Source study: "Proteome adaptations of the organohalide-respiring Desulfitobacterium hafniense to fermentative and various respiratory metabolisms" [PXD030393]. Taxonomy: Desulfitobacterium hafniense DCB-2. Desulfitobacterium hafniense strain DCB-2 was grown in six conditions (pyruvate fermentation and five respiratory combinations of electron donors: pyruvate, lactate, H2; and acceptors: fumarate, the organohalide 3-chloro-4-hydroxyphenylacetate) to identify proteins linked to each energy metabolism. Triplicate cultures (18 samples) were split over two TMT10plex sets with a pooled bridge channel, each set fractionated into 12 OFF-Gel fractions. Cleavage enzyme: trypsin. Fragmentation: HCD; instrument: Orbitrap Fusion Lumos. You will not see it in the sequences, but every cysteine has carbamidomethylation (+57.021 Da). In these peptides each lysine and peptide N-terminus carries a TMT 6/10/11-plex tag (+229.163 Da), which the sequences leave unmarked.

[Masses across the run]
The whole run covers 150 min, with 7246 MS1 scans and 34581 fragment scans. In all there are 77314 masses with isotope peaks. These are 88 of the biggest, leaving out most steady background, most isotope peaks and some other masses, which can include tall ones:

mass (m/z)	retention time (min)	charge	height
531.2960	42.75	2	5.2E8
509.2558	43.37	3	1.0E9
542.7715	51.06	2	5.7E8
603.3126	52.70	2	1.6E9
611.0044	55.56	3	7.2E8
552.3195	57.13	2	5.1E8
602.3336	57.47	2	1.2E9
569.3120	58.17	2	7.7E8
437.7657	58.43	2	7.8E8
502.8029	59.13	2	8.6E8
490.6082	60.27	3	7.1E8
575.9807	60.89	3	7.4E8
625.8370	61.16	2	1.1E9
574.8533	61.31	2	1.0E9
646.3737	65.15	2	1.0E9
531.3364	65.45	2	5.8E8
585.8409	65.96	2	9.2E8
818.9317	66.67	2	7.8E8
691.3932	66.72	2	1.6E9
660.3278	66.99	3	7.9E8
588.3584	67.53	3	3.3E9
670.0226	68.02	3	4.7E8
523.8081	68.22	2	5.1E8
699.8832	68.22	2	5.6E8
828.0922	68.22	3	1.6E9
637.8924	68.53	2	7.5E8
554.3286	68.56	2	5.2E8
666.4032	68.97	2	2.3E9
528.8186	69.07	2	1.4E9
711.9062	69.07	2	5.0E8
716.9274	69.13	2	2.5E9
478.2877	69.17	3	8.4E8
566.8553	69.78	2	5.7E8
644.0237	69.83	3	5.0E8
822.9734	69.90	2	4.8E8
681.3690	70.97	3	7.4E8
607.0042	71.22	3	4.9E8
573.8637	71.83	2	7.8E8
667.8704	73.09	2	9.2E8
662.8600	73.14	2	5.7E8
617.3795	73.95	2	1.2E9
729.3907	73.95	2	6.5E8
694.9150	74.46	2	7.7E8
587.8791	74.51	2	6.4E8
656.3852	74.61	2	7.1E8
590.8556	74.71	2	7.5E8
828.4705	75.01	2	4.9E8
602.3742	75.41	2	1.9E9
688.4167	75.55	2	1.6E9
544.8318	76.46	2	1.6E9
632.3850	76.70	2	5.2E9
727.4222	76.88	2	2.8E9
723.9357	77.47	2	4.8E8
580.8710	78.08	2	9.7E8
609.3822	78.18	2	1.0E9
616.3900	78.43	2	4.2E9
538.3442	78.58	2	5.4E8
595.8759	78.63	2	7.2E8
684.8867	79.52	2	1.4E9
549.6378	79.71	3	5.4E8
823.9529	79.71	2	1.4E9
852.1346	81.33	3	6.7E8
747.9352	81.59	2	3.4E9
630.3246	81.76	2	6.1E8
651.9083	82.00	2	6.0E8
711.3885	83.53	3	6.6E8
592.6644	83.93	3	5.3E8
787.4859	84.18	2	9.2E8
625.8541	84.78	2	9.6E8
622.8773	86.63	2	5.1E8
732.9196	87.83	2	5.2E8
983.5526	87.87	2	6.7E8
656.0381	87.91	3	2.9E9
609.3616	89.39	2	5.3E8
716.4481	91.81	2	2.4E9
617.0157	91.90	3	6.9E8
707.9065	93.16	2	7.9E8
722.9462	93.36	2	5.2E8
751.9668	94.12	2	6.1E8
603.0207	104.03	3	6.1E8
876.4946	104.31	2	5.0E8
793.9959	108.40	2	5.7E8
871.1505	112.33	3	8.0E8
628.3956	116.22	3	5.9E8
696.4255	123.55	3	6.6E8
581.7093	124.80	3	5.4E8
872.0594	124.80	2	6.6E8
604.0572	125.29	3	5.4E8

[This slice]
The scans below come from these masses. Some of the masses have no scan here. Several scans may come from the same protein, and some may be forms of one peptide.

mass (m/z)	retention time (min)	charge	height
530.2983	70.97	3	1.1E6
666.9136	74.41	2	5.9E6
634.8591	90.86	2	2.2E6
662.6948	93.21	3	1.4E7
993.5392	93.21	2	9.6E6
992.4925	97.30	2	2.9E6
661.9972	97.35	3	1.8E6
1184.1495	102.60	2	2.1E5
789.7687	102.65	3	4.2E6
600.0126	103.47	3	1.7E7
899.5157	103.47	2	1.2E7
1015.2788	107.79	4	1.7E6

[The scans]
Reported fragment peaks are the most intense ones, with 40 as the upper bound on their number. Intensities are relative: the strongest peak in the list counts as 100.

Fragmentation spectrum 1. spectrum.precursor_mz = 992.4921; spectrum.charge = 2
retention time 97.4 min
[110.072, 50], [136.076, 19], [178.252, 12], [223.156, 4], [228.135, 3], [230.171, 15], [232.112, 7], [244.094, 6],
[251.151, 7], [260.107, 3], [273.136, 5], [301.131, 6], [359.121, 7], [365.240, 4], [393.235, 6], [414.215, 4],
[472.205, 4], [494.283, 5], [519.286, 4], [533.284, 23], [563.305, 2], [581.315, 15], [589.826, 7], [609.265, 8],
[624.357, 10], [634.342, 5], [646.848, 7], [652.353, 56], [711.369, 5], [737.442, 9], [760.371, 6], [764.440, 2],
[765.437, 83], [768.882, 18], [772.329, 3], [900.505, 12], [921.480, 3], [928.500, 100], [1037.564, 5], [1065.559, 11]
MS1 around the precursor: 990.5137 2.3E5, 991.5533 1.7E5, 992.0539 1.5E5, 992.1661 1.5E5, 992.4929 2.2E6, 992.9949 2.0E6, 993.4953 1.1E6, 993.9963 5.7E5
Rank 1: YTSAIYHLNEDLCVG
Est. probability: 99%
Assignments:
[110.072, 50] imm. H, [136.076, 19] imm. Y, [178.252, 12] none, [223.156, 4] internal HL-CO, [228.135, 3] internal LN, [230.171, 15] whole tag, [232.112, 7] internal CV-CO, [244.094, 6] internal NE,
[251.151, 7] internal HL, [260.107, 3] internal CV, [273.136, 5] internal YH-CO, [301.131, 6] internal YH, [359.121, 7] internal NED, [365.240, 4] a1+, [393.235, 6] b1+, [414.215, 4] internal IYH,
[472.205, 4] internal LNED, [494.283, 5] b2+, [519.286, 4] none, [533.284, 23] b7++, [563.305, 2] b3-H2O+, [581.315, 15] b3+, [589.826, 7] b8++, [609.265, 8] none,
[624.357, 10] a4+, [634.342, 5] b4-H2O+, [646.848, 7] b9++, [652.353, 56] b4+, [711.369, 5] b10++, [737.442, 9] a5+, [760.371, 6] b11-NH3++, [764.440, 2] none,
[765.437, 83] b5+, [768.882, 18] b11++, [772.329, 3] none, [900.505, 12] a6+, [921.480, 3] none, [928.500, 100] b6+, [1037.564, 5] a7+, [1065.559, 11] b7+

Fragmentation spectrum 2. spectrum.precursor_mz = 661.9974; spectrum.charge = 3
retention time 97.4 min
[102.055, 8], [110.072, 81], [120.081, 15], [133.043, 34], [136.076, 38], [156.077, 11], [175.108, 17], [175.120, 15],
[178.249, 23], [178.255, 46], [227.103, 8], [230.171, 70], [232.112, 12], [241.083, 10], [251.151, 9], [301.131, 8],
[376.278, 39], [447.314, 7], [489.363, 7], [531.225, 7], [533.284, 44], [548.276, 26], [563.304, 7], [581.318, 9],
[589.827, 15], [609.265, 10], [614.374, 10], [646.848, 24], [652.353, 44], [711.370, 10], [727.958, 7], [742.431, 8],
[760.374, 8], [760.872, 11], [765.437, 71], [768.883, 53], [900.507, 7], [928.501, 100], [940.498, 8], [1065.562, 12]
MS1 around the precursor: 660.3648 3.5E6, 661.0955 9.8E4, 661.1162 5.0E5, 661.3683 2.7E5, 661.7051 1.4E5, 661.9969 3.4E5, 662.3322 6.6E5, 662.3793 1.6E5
The same neutral mass as scan 1, at another charge and at about the same time. The peaks in common include that scan's b5+, b6+, b7+, b7++, b8++, b9++, b10++ and b11++.
Rank 1: YTSAIYHLNEDLCVG
Est. probability: 99%
Assignments:
[102.055, 8] imm. E, [110.072, 81] imm. H, [120.081, 15] none, [133.043, 34] imm. C(cam), [136.076, 38] imm. Y, [156.077, 11] none, [175.108, 17] y2+, [175.120, 15] none,
[178.249, 23] none, [178.255, 46] none, [227.103, 8] none, [230.171, 70] whole tag, [232.112, 12] none, [241.083, 10] none, [251.151, 9] internal HL, [301.131, 8] internal YH,
[376.278, 39] none, [447.314, 7] none, [489.363, 7] none, [531.225, 7] none, [533.284, 44] b7++, [548.276, 26] none, [563.304, 7] b3-H2O+, [581.318, 9] b3+,
[589.827, 15] b8++, [609.265, 10] none, [614.374, 10] none, [646.848, 24] b9++, [652.353, 44] b4+, [711.370, 10] b10++, [727.958, 7] none, [742.431, 8] none,
[760.374, 8] b11-NH3++, [760.872, 11] b11-NH3++ 13C, [765.437, 71] b5+, [768.883, 53] b11++, [900.507, 7] a6+, [928.501, 100] b6+, [940.498, 8] none, [1065.562, 12] b7+

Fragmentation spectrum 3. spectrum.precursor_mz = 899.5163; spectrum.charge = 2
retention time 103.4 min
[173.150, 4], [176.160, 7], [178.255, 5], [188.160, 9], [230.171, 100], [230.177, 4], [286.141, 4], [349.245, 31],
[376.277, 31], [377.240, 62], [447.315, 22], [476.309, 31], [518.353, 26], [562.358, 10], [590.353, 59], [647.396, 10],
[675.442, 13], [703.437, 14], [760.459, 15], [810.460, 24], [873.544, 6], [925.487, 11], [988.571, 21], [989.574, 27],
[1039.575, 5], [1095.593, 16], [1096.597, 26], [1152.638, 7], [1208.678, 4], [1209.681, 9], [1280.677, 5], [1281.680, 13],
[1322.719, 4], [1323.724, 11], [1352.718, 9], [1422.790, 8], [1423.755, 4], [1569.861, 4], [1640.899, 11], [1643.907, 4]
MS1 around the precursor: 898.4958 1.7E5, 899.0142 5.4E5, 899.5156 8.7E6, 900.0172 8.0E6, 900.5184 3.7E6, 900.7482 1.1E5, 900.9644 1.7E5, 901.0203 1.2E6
Rank 1: FVNIGLDYEAAK
Est. probability: 99%
Assignments:
[173.150, 4] none, [176.160, 7] none, [178.255, 5] none, [188.160, 9] none, [230.171, 100] whole tag, [230.177, 4] none, [286.141, 4] internal GLD, [349.245, 31] a1+,
[376.277, 31] y1+, [377.240, 62] b1+, [447.315, 22] y2+, [476.309, 31] b2+, [518.353, 26] y3+, [562.358, 10] a3+, [590.353, 59] b3+, [647.396, 10] y4+,
[675.442, 13] a4+, [703.437, 14] b4+, [760.459, 15] b5+, [810.460, 24] y5+, [873.544, 6] b6+, [925.487, 11] y6+, [988.571, 21] b7+, [989.574, 27] none,
[1039.575, 5] none, [1095.593, 16] y8+, [1096.597, 26] none, [1152.638, 7] none, [1208.678, 4] y9+, [1209.681, 9] none, [1280.677, 5] b9+, [1281.680, 13] none,
[1322.719, 4] y10+, [1323.724, 11] none, [1352.718, 9] none, [1422.790, 8] none, [1423.755, 4] none, [1569.861, 4] none, [1640.899, 11] none, [1643.907, 4] none

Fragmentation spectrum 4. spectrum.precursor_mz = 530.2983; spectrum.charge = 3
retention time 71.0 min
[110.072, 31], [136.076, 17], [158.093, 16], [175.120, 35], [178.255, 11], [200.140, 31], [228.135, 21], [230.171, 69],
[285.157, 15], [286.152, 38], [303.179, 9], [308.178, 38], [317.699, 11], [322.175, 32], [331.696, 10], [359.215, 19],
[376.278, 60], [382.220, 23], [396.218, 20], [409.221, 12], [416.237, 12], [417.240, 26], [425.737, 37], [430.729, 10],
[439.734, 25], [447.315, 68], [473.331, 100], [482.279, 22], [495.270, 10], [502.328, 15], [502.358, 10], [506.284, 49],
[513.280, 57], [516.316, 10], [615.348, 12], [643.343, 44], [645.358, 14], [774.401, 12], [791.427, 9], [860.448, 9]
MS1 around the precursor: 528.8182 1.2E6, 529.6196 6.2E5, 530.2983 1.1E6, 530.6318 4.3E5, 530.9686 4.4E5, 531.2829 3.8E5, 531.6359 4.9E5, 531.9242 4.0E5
Rank 1: EFHLSSADPK
Est. probability: 99%
Assignments:
[110.072, 31] imm. H, [136.076, 17] none, [158.093, 16] none, [175.120, 35] none, [178.255, 11] none, [200.140, 31] none, [228.135, 21] none, [230.171, 69] whole tag,
[285.157, 15] none, [286.152, 38] none, [303.179, 9] none, [308.178, 38] none, [317.699, 11] none, [322.175, 32] b3++, [331.696, 10] none, [359.215, 19] b1+,
[376.278, 60] y1+, [382.220, 23] none, [396.218, 20] none, [409.221, 12] none, [416.237, 12] none, [417.240, 26] none, [425.737, 37] none, [430.729, 10] none,
[439.734, 25] none, [447.315, 68] none, [473.331, 100] y2+, [482.279, 22] none, [495.270, 10] none, [502.328, 15] none, [502.358, 10] none, [506.284, 49] b2+,
[513.280, 57] none, [516.316, 10] none, [615.348, 12] a3+, [643.343, 44] b3+, [645.358, 14] none, [774.401, 12] none, [791.427, 9] none, [860.448, 9] none

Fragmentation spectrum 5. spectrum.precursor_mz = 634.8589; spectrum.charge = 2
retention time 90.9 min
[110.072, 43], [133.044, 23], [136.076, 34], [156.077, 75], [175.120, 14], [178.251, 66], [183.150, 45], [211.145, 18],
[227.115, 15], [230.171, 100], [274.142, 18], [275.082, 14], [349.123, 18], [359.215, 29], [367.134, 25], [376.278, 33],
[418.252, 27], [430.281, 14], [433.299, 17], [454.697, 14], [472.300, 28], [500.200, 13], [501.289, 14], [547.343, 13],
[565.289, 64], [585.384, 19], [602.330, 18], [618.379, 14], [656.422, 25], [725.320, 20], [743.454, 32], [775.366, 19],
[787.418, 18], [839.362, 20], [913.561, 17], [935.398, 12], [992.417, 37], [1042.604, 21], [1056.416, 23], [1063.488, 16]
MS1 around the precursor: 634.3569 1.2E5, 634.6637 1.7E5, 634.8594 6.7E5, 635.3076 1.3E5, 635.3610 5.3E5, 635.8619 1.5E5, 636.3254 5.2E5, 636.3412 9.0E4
Rank 1: ELLASLGEAH
Est. probability: 99%
Assignments:
[110.072, 43] imm. H, [133.044, 23] none, [136.076, 34] none, [156.077, 75] y1+, [175.120, 14] none, [178.251, 66] none, [183.150, 45] none, [211.145, 18] none,
[227.115, 15] y2+, [230.171, 100] whole tag, [274.142, 18] none, [275.082, 14] none, [349.123, 18] none, [359.215, 29] b1+, [367.134, 25] none, [376.278, 33] none,
[418.252, 27] none, [430.281, 14] none, [433.299, 17] none, [454.697, 14] none, [472.300, 28] b2+, [500.200, 13] none, [501.289, 14] none, [547.343, 13] none,
[565.289, 64] none, [585.384, 19] b3+, [602.330, 18] none, [618.379, 14] none, [656.422, 25] b4+, [725.320, 20] none, [743.454, 32] b5+, [775.366, 19] none,
[787.418, 18] none, [839.362, 20] none, [913.561, 17] b7+, [935.398, 12] none, [992.417, 37] none, [1042.604, 21] b8+, [1056.416, 23] none, [1063.488, 16] none

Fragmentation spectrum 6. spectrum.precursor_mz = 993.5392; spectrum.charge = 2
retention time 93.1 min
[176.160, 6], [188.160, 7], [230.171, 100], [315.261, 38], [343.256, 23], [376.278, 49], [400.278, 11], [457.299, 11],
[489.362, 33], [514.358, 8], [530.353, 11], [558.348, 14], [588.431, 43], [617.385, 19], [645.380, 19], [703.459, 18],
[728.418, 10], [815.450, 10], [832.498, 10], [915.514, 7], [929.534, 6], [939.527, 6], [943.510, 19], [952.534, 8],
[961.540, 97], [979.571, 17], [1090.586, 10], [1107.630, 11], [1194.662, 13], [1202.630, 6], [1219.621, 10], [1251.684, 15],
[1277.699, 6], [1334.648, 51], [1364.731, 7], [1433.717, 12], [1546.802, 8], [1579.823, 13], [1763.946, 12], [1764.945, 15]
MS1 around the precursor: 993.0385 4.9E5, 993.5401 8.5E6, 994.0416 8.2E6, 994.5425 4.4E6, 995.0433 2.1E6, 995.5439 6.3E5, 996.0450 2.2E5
Rank 1: IGGTSM(ox)SQFEDVLK
Est. probability: 99%
Assignments:
[176.160, 6] none, [188.160, 7] none, [230.171, 100] whole tag, [315.261, 38] a1+, [343.256, 23] b1+, [376.278, 49] y1+, [400.278, 11] b2+, [457.299, 11] b3+,
[489.362, 33] y2+, [514.358, 8] none, [530.353, 11] a4+, [558.348, 14] b4+, [588.431, 43] y3+, [617.385, 19] a5+, [645.380, 19] b5+, [703.459, 18] y4+,
[728.418, 10] b6-CH4SO+, [815.450, 10] b7-CH4SO+, [832.498, 10] y5+, [915.514, 7] none, [929.534, 6] none, [939.527, 6] none, [943.510, 19] b8-CH4SO+, [952.534, 8] none,
[961.540, 97] precursor-CH4SO++, [979.571, 17] y6+, [1090.586, 10] b9-CH4SO+, [1107.630, 11] y7+, [1194.662, 13] y8+, [1202.630, 6] none, [1219.621, 10] b10-CH4SO+, [1251.684, 15] none,
[1277.699, 6] y9-CH4SO+, [1334.648, 51] b11-CH4SO+, [1364.731, 7] y10-CH4SO+, [1433.717, 12] b12-CH4SO+, [1546.802, 8] b13-CH4SO+, [1579.823, 13] y13-CH4SO+, [1763.946, 12] none, [1764.945, 15] none

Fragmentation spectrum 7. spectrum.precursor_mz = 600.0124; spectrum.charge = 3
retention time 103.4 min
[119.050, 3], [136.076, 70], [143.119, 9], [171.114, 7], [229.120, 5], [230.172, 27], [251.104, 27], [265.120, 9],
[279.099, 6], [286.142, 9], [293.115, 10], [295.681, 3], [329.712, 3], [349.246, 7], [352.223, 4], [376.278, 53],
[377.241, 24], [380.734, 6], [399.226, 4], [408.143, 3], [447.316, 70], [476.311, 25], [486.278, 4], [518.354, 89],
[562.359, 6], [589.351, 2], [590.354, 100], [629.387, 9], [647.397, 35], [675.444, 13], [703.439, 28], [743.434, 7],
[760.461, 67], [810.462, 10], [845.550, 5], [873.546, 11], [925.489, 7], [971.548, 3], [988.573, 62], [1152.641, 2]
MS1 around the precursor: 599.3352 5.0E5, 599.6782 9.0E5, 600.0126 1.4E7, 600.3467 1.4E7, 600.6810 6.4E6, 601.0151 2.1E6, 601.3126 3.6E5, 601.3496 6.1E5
The same neutral mass as scan 3, in a different charge state and at about the same time. Recurring here: that scan's b6+, b7+, y1+, y2+, y3+, y4+, y5+ and y6+.
Rank 1: FVNIGLDYEAAK
Est. probability: 99%
Assignments:
[119.050, 3] none, [136.076, 70] imm. Y, [143.119, 9] internal IG-CO, [171.114, 7] internal IG, [229.120, 5] internal LD, [230.172, 27] whole tag, [251.104, 27] internal DY-CO, [265.120, 9] internal YE-CO,
[279.099, 6] internal DY, [286.142, 9] internal GLD, [293.115, 10] internal YE, [295.681, 3] none, [329.712, 3] none, [349.246, 7] a1+, [352.223, 4] none, [376.278, 53] y1+,
[377.241, 24] b1+, [380.734, 6] none, [399.226, 4] internal IGLD, [408.143, 3] internal DYE, [447.316, 70] y2+, [476.311, 25] b2+, [486.278, 4] none, [518.354, 89] y3+,
[562.359, 6] a3+, [589.351, 2] none, [590.354, 100] b3+, [629.387, 9] y4-H2O+, [647.397, 35] y4+, [675.444, 13] a4+, [703.439, 28] b4+, [743.434, 7] b5-NH3+,
[760.461, 67] b5+, [810.462, 10] y5+, [845.550, 5] a6+, [873.546, 11] b6+, [925.489, 7] y6+, [971.548, 3] b7-NH3+, [988.573, 62] b7+, [1152.641, 2] none

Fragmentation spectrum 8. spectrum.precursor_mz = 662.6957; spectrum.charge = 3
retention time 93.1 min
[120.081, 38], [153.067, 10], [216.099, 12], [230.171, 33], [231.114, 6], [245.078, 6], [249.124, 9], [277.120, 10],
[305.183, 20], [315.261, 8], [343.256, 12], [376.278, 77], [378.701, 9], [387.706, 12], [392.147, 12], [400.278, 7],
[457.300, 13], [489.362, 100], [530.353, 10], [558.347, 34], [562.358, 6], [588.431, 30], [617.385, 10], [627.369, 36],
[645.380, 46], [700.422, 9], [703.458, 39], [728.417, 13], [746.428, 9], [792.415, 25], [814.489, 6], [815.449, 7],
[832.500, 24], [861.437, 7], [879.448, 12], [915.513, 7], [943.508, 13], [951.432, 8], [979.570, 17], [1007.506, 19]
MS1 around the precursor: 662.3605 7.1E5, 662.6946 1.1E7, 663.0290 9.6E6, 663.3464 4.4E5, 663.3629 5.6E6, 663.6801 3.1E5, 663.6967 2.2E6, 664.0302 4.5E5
The same neutral mass as scan 6, in a different charge state and at about the same time. The peaks in common include scan 6's b4+, b5+, y1+, y2+, y3+, y4+, y5+ and y6+.
Rank 1: IGGTSM(ox)SQFEDVLK
Est. probability: 99%
Assignments:
[120.081, 38] imm. F, [153.067, 10] none, [216.099, 12] internal SQ, [230.171, 33] whole tag, [231.114, 6] none, [245.078, 6] internal ED, [249.124, 9] internal FE-CO, [277.120, 10] internal FE,
[305.183, 20] none, [315.261, 8] a1+, [343.256, 12] b1+, [376.278, 77] y1+, [378.701, 9] none, [387.706, 12] none, [392.147, 12] internal FED, [400.278, 7] b2+,
[457.300, 13] b3+, [489.362, 100] y2+, [530.353, 10] a4+, [558.347, 34] b4+, [562.358, 6] none, [588.431, 30] y3+, [617.385, 10] a5+, [627.369, 36] b5-H2O+,
[645.380, 46] b5+, [700.422, 9] none, [703.458, 39] y4+, [728.417, 13] b6-CH4SO+, [746.428, 9] none, [792.415, 25] b6+, [814.489, 6] y5-H2O+, [815.449, 7] b7-CH4SO+,
[832.500, 24] y5+, [861.437, 7] b7-H2O+, [879.448, 12] b7+, [915.513, 7] none, [943.508, 13] b8-CH4SO+, [951.432, 8] none, [979.570, 17] y6+, [1007.506, 19] b8+

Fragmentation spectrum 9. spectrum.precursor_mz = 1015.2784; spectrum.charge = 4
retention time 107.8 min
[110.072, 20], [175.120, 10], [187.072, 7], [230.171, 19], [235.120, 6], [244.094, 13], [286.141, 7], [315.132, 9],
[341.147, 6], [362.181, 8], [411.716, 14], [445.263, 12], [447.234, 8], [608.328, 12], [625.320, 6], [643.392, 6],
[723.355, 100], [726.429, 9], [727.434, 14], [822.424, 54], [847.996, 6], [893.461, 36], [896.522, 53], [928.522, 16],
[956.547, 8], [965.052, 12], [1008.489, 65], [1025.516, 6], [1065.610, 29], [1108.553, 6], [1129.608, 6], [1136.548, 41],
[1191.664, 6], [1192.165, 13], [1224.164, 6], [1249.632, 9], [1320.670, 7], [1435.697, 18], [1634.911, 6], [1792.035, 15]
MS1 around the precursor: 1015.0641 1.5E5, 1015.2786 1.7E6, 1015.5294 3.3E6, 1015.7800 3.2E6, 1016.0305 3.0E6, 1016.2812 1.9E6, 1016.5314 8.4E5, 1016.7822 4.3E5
Rank 1: TNYDVADQLADIGM(ox)EAIHPNASKPLEM(ox)AGINLR
Est. probability: 90%
Assignments:
[110.072, 20] imm. H, [175.120, 10] y1+, [187.072, 7] internal AD, [230.171, 19] whole tag, [235.120, 6] internal HP, [244.094, 13] internal DQ, [286.141, 7] internal DVA, [315.132, 9] internal ADQ,
[341.147, 6] none, [362.181, 8] none, [411.716, 14] none, [445.263, 12] b2+, [447.234, 8] none, [608.328, 12] b3+, [625.320, 6] none, [643.392, 6] y6+,
[723.355, 100] b4+, [726.429, 9] y7-CH4SO+, [727.434, 14] internal PNASK, [822.424, 54] b5+, [847.996, 6] none, [893.461, 36] b6+, [896.522, 53] y15-CH4SO++, [928.522, 16] y15++,
[956.547, 8] none, [965.052, 12] none, [1008.489, 65] b7+, [1025.516, 6] none, [1065.610, 29] y10-CH4SO+, [1108.553, 6] a8+, [1129.608, 6] y10+, [1136.548, 41] b8+,
[1191.664, 6] none, [1192.165, 13] none, [1224.164, 6] none, [1249.632, 9] b9+, [1320.670, 7] b10+, [1435.697, 18] b11+, [1634.911, 6] none, [1792.035, 15] y15-CH4SO+

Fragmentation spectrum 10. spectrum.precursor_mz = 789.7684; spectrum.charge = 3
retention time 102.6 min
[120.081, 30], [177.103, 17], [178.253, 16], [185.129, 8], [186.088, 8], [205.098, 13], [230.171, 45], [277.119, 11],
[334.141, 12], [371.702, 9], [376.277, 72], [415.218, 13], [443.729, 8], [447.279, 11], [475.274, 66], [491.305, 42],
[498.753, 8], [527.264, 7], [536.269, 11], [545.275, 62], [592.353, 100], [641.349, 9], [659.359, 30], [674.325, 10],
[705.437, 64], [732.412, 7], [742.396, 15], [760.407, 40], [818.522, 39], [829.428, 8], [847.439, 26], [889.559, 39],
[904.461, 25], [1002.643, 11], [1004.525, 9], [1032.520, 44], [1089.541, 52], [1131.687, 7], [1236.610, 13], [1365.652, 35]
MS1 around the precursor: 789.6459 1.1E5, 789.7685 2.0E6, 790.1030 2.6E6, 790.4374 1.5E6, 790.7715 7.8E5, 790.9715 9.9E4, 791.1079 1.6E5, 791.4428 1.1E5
Rank 1: SGTPSTSGQGFEIALITDK
Est. probability: 99%
Assignments:
[120.081, 30] imm. F, [177.103, 17] internal GF-CO, [178.253, 16] none, [185.129, 8] internal IA, [186.088, 8] internal GQ, [205.098, 13] internal GF, [230.171, 45] whole tag, [277.119, 11] internal FE,
[334.141, 12] internal GFE, [371.702, 9] none, [376.277, 72] y1+, [415.218, 13] none, [443.729, 8] none, [447.279, 11] a3+, [475.274, 66] b3+, [491.305, 42] y2+,
[498.753, 8] none, [527.264, 7] none, [536.269, 11] none, [545.275, 62] none, [592.353, 100] y3+, [641.349, 9] b5-H2O+, [659.359, 30] b5+, [674.325, 10] none,
[705.437, 64] y4+, [732.412, 7] a6+, [742.396, 15] b6-H2O+, [760.407, 40] b6+, [818.522, 39] y5+, [829.428, 8] b7-H2O+, [847.439, 26] b7+, [889.559, 39] y6+,
[904.461, 25] b8+, [1002.643, 11] y7+, [1004.525, 9] a9+, [1032.520, 44] b9+, [1089.541, 52] b10+, [1131.687, 7] y8+, [1236.610, 13] b11+, [1365.652, 35] b12+

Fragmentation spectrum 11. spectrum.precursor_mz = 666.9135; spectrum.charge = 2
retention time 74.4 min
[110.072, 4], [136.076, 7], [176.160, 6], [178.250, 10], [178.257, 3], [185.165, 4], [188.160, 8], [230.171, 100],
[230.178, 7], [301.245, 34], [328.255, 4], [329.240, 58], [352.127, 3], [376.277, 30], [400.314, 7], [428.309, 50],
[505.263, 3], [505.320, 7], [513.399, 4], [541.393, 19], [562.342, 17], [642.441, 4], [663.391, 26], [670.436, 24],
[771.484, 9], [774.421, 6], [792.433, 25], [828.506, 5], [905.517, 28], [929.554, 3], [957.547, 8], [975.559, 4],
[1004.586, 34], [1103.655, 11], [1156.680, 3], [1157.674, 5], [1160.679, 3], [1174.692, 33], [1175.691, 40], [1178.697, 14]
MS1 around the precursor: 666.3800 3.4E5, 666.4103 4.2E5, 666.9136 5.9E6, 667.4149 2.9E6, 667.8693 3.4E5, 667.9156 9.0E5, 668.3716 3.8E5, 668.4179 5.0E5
Rank 1: VVIETGEK
Est. probability: 99%
Assignments:
[110.072, 4] none, [136.076, 7] none, [176.160, 6] none, [178.250, 10] none, [178.257, 3] none, [185.165, 4] none, [188.160, 8] none, [230.171, 100] whole tag,
[230.178, 7] none, [301.245, 34] a1+, [328.255, 4] none, [329.240, 58] b1+, [352.127, 3] none, [376.277, 30] y1+, [400.314, 7] a2+, [428.309, 50] b2+,
[505.263, 3] none, [505.320, 7] y2+, [513.399, 4] a3+, [541.393, 19] b3+, [562.342, 17] y3+, [642.441, 4] a4+, [663.391, 26] y4+, [670.436, 24] b4+,
[771.484, 9] b5+, [774.421, 6] y5-H2O+, [792.433, 25] y5+, [828.506, 5] b6+, [905.517, 28] y6+, [929.554, 3] a7+, [957.547, 8] b7+, [975.559, 4] none,
[1004.586, 34] y7+, [1103.655, 11] none, [1156.680, 3] none, [1157.674, 5] none, [1160.679, 3] none, [1174.692, 33] none, [1175.691, 40] none, [1178.697, 14] none

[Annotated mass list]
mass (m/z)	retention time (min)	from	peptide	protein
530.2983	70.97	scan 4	EFHLSSADPK	aspartate kinase (B8G1K9)
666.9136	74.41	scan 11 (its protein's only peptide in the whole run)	VVIETGEK	ABC transporter related (B8FZS1) (rests on one peptide)
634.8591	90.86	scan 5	ELLASLGEAH	aspartate kinase (B8G1K9)
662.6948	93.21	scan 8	IGGTSM(ox)SQFEDVLK	aspartate kinase (B8G1K9)
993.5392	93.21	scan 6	IGGTSM(ox)SQFEDVLK	aspartate kinase (B8G1K9)
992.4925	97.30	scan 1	YTSAIYHLNEDLCVG	aspartate kinase (B8G1K9)
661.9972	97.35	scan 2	YTSAIYHLNEDLCVG	aspartate kinase (B8G1K9)
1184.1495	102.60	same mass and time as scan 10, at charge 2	SGTPSTSGQGFEIALITDK	Basic membrane lipoprotein (B8FSS9)
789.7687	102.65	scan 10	SGTPSTSGQGFEIALITDK	Basic membrane lipoprotein (B8FSS9)
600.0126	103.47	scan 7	FVNIGLDYEAAK	aspartate kinase (B8G1K9)
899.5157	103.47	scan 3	FVNIGLDYEAAK	aspartate kinase (B8G1K9)
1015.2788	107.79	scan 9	TNYDVADQLADIGM(ox)EAIHPNASKPLEM(ox)AGINLR	aspartate kinase (B8G1K9)

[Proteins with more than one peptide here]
- Scans 1, 2, 3, 4, 5, 6, 7, 8 and 9: 6 peptides of aspartate kinase (Dhaf_3243, B8G1K9). These scans cover residues 7-20, 88-99, 136-145, 237-246, 259-291 and 446-460 of its 460 residues.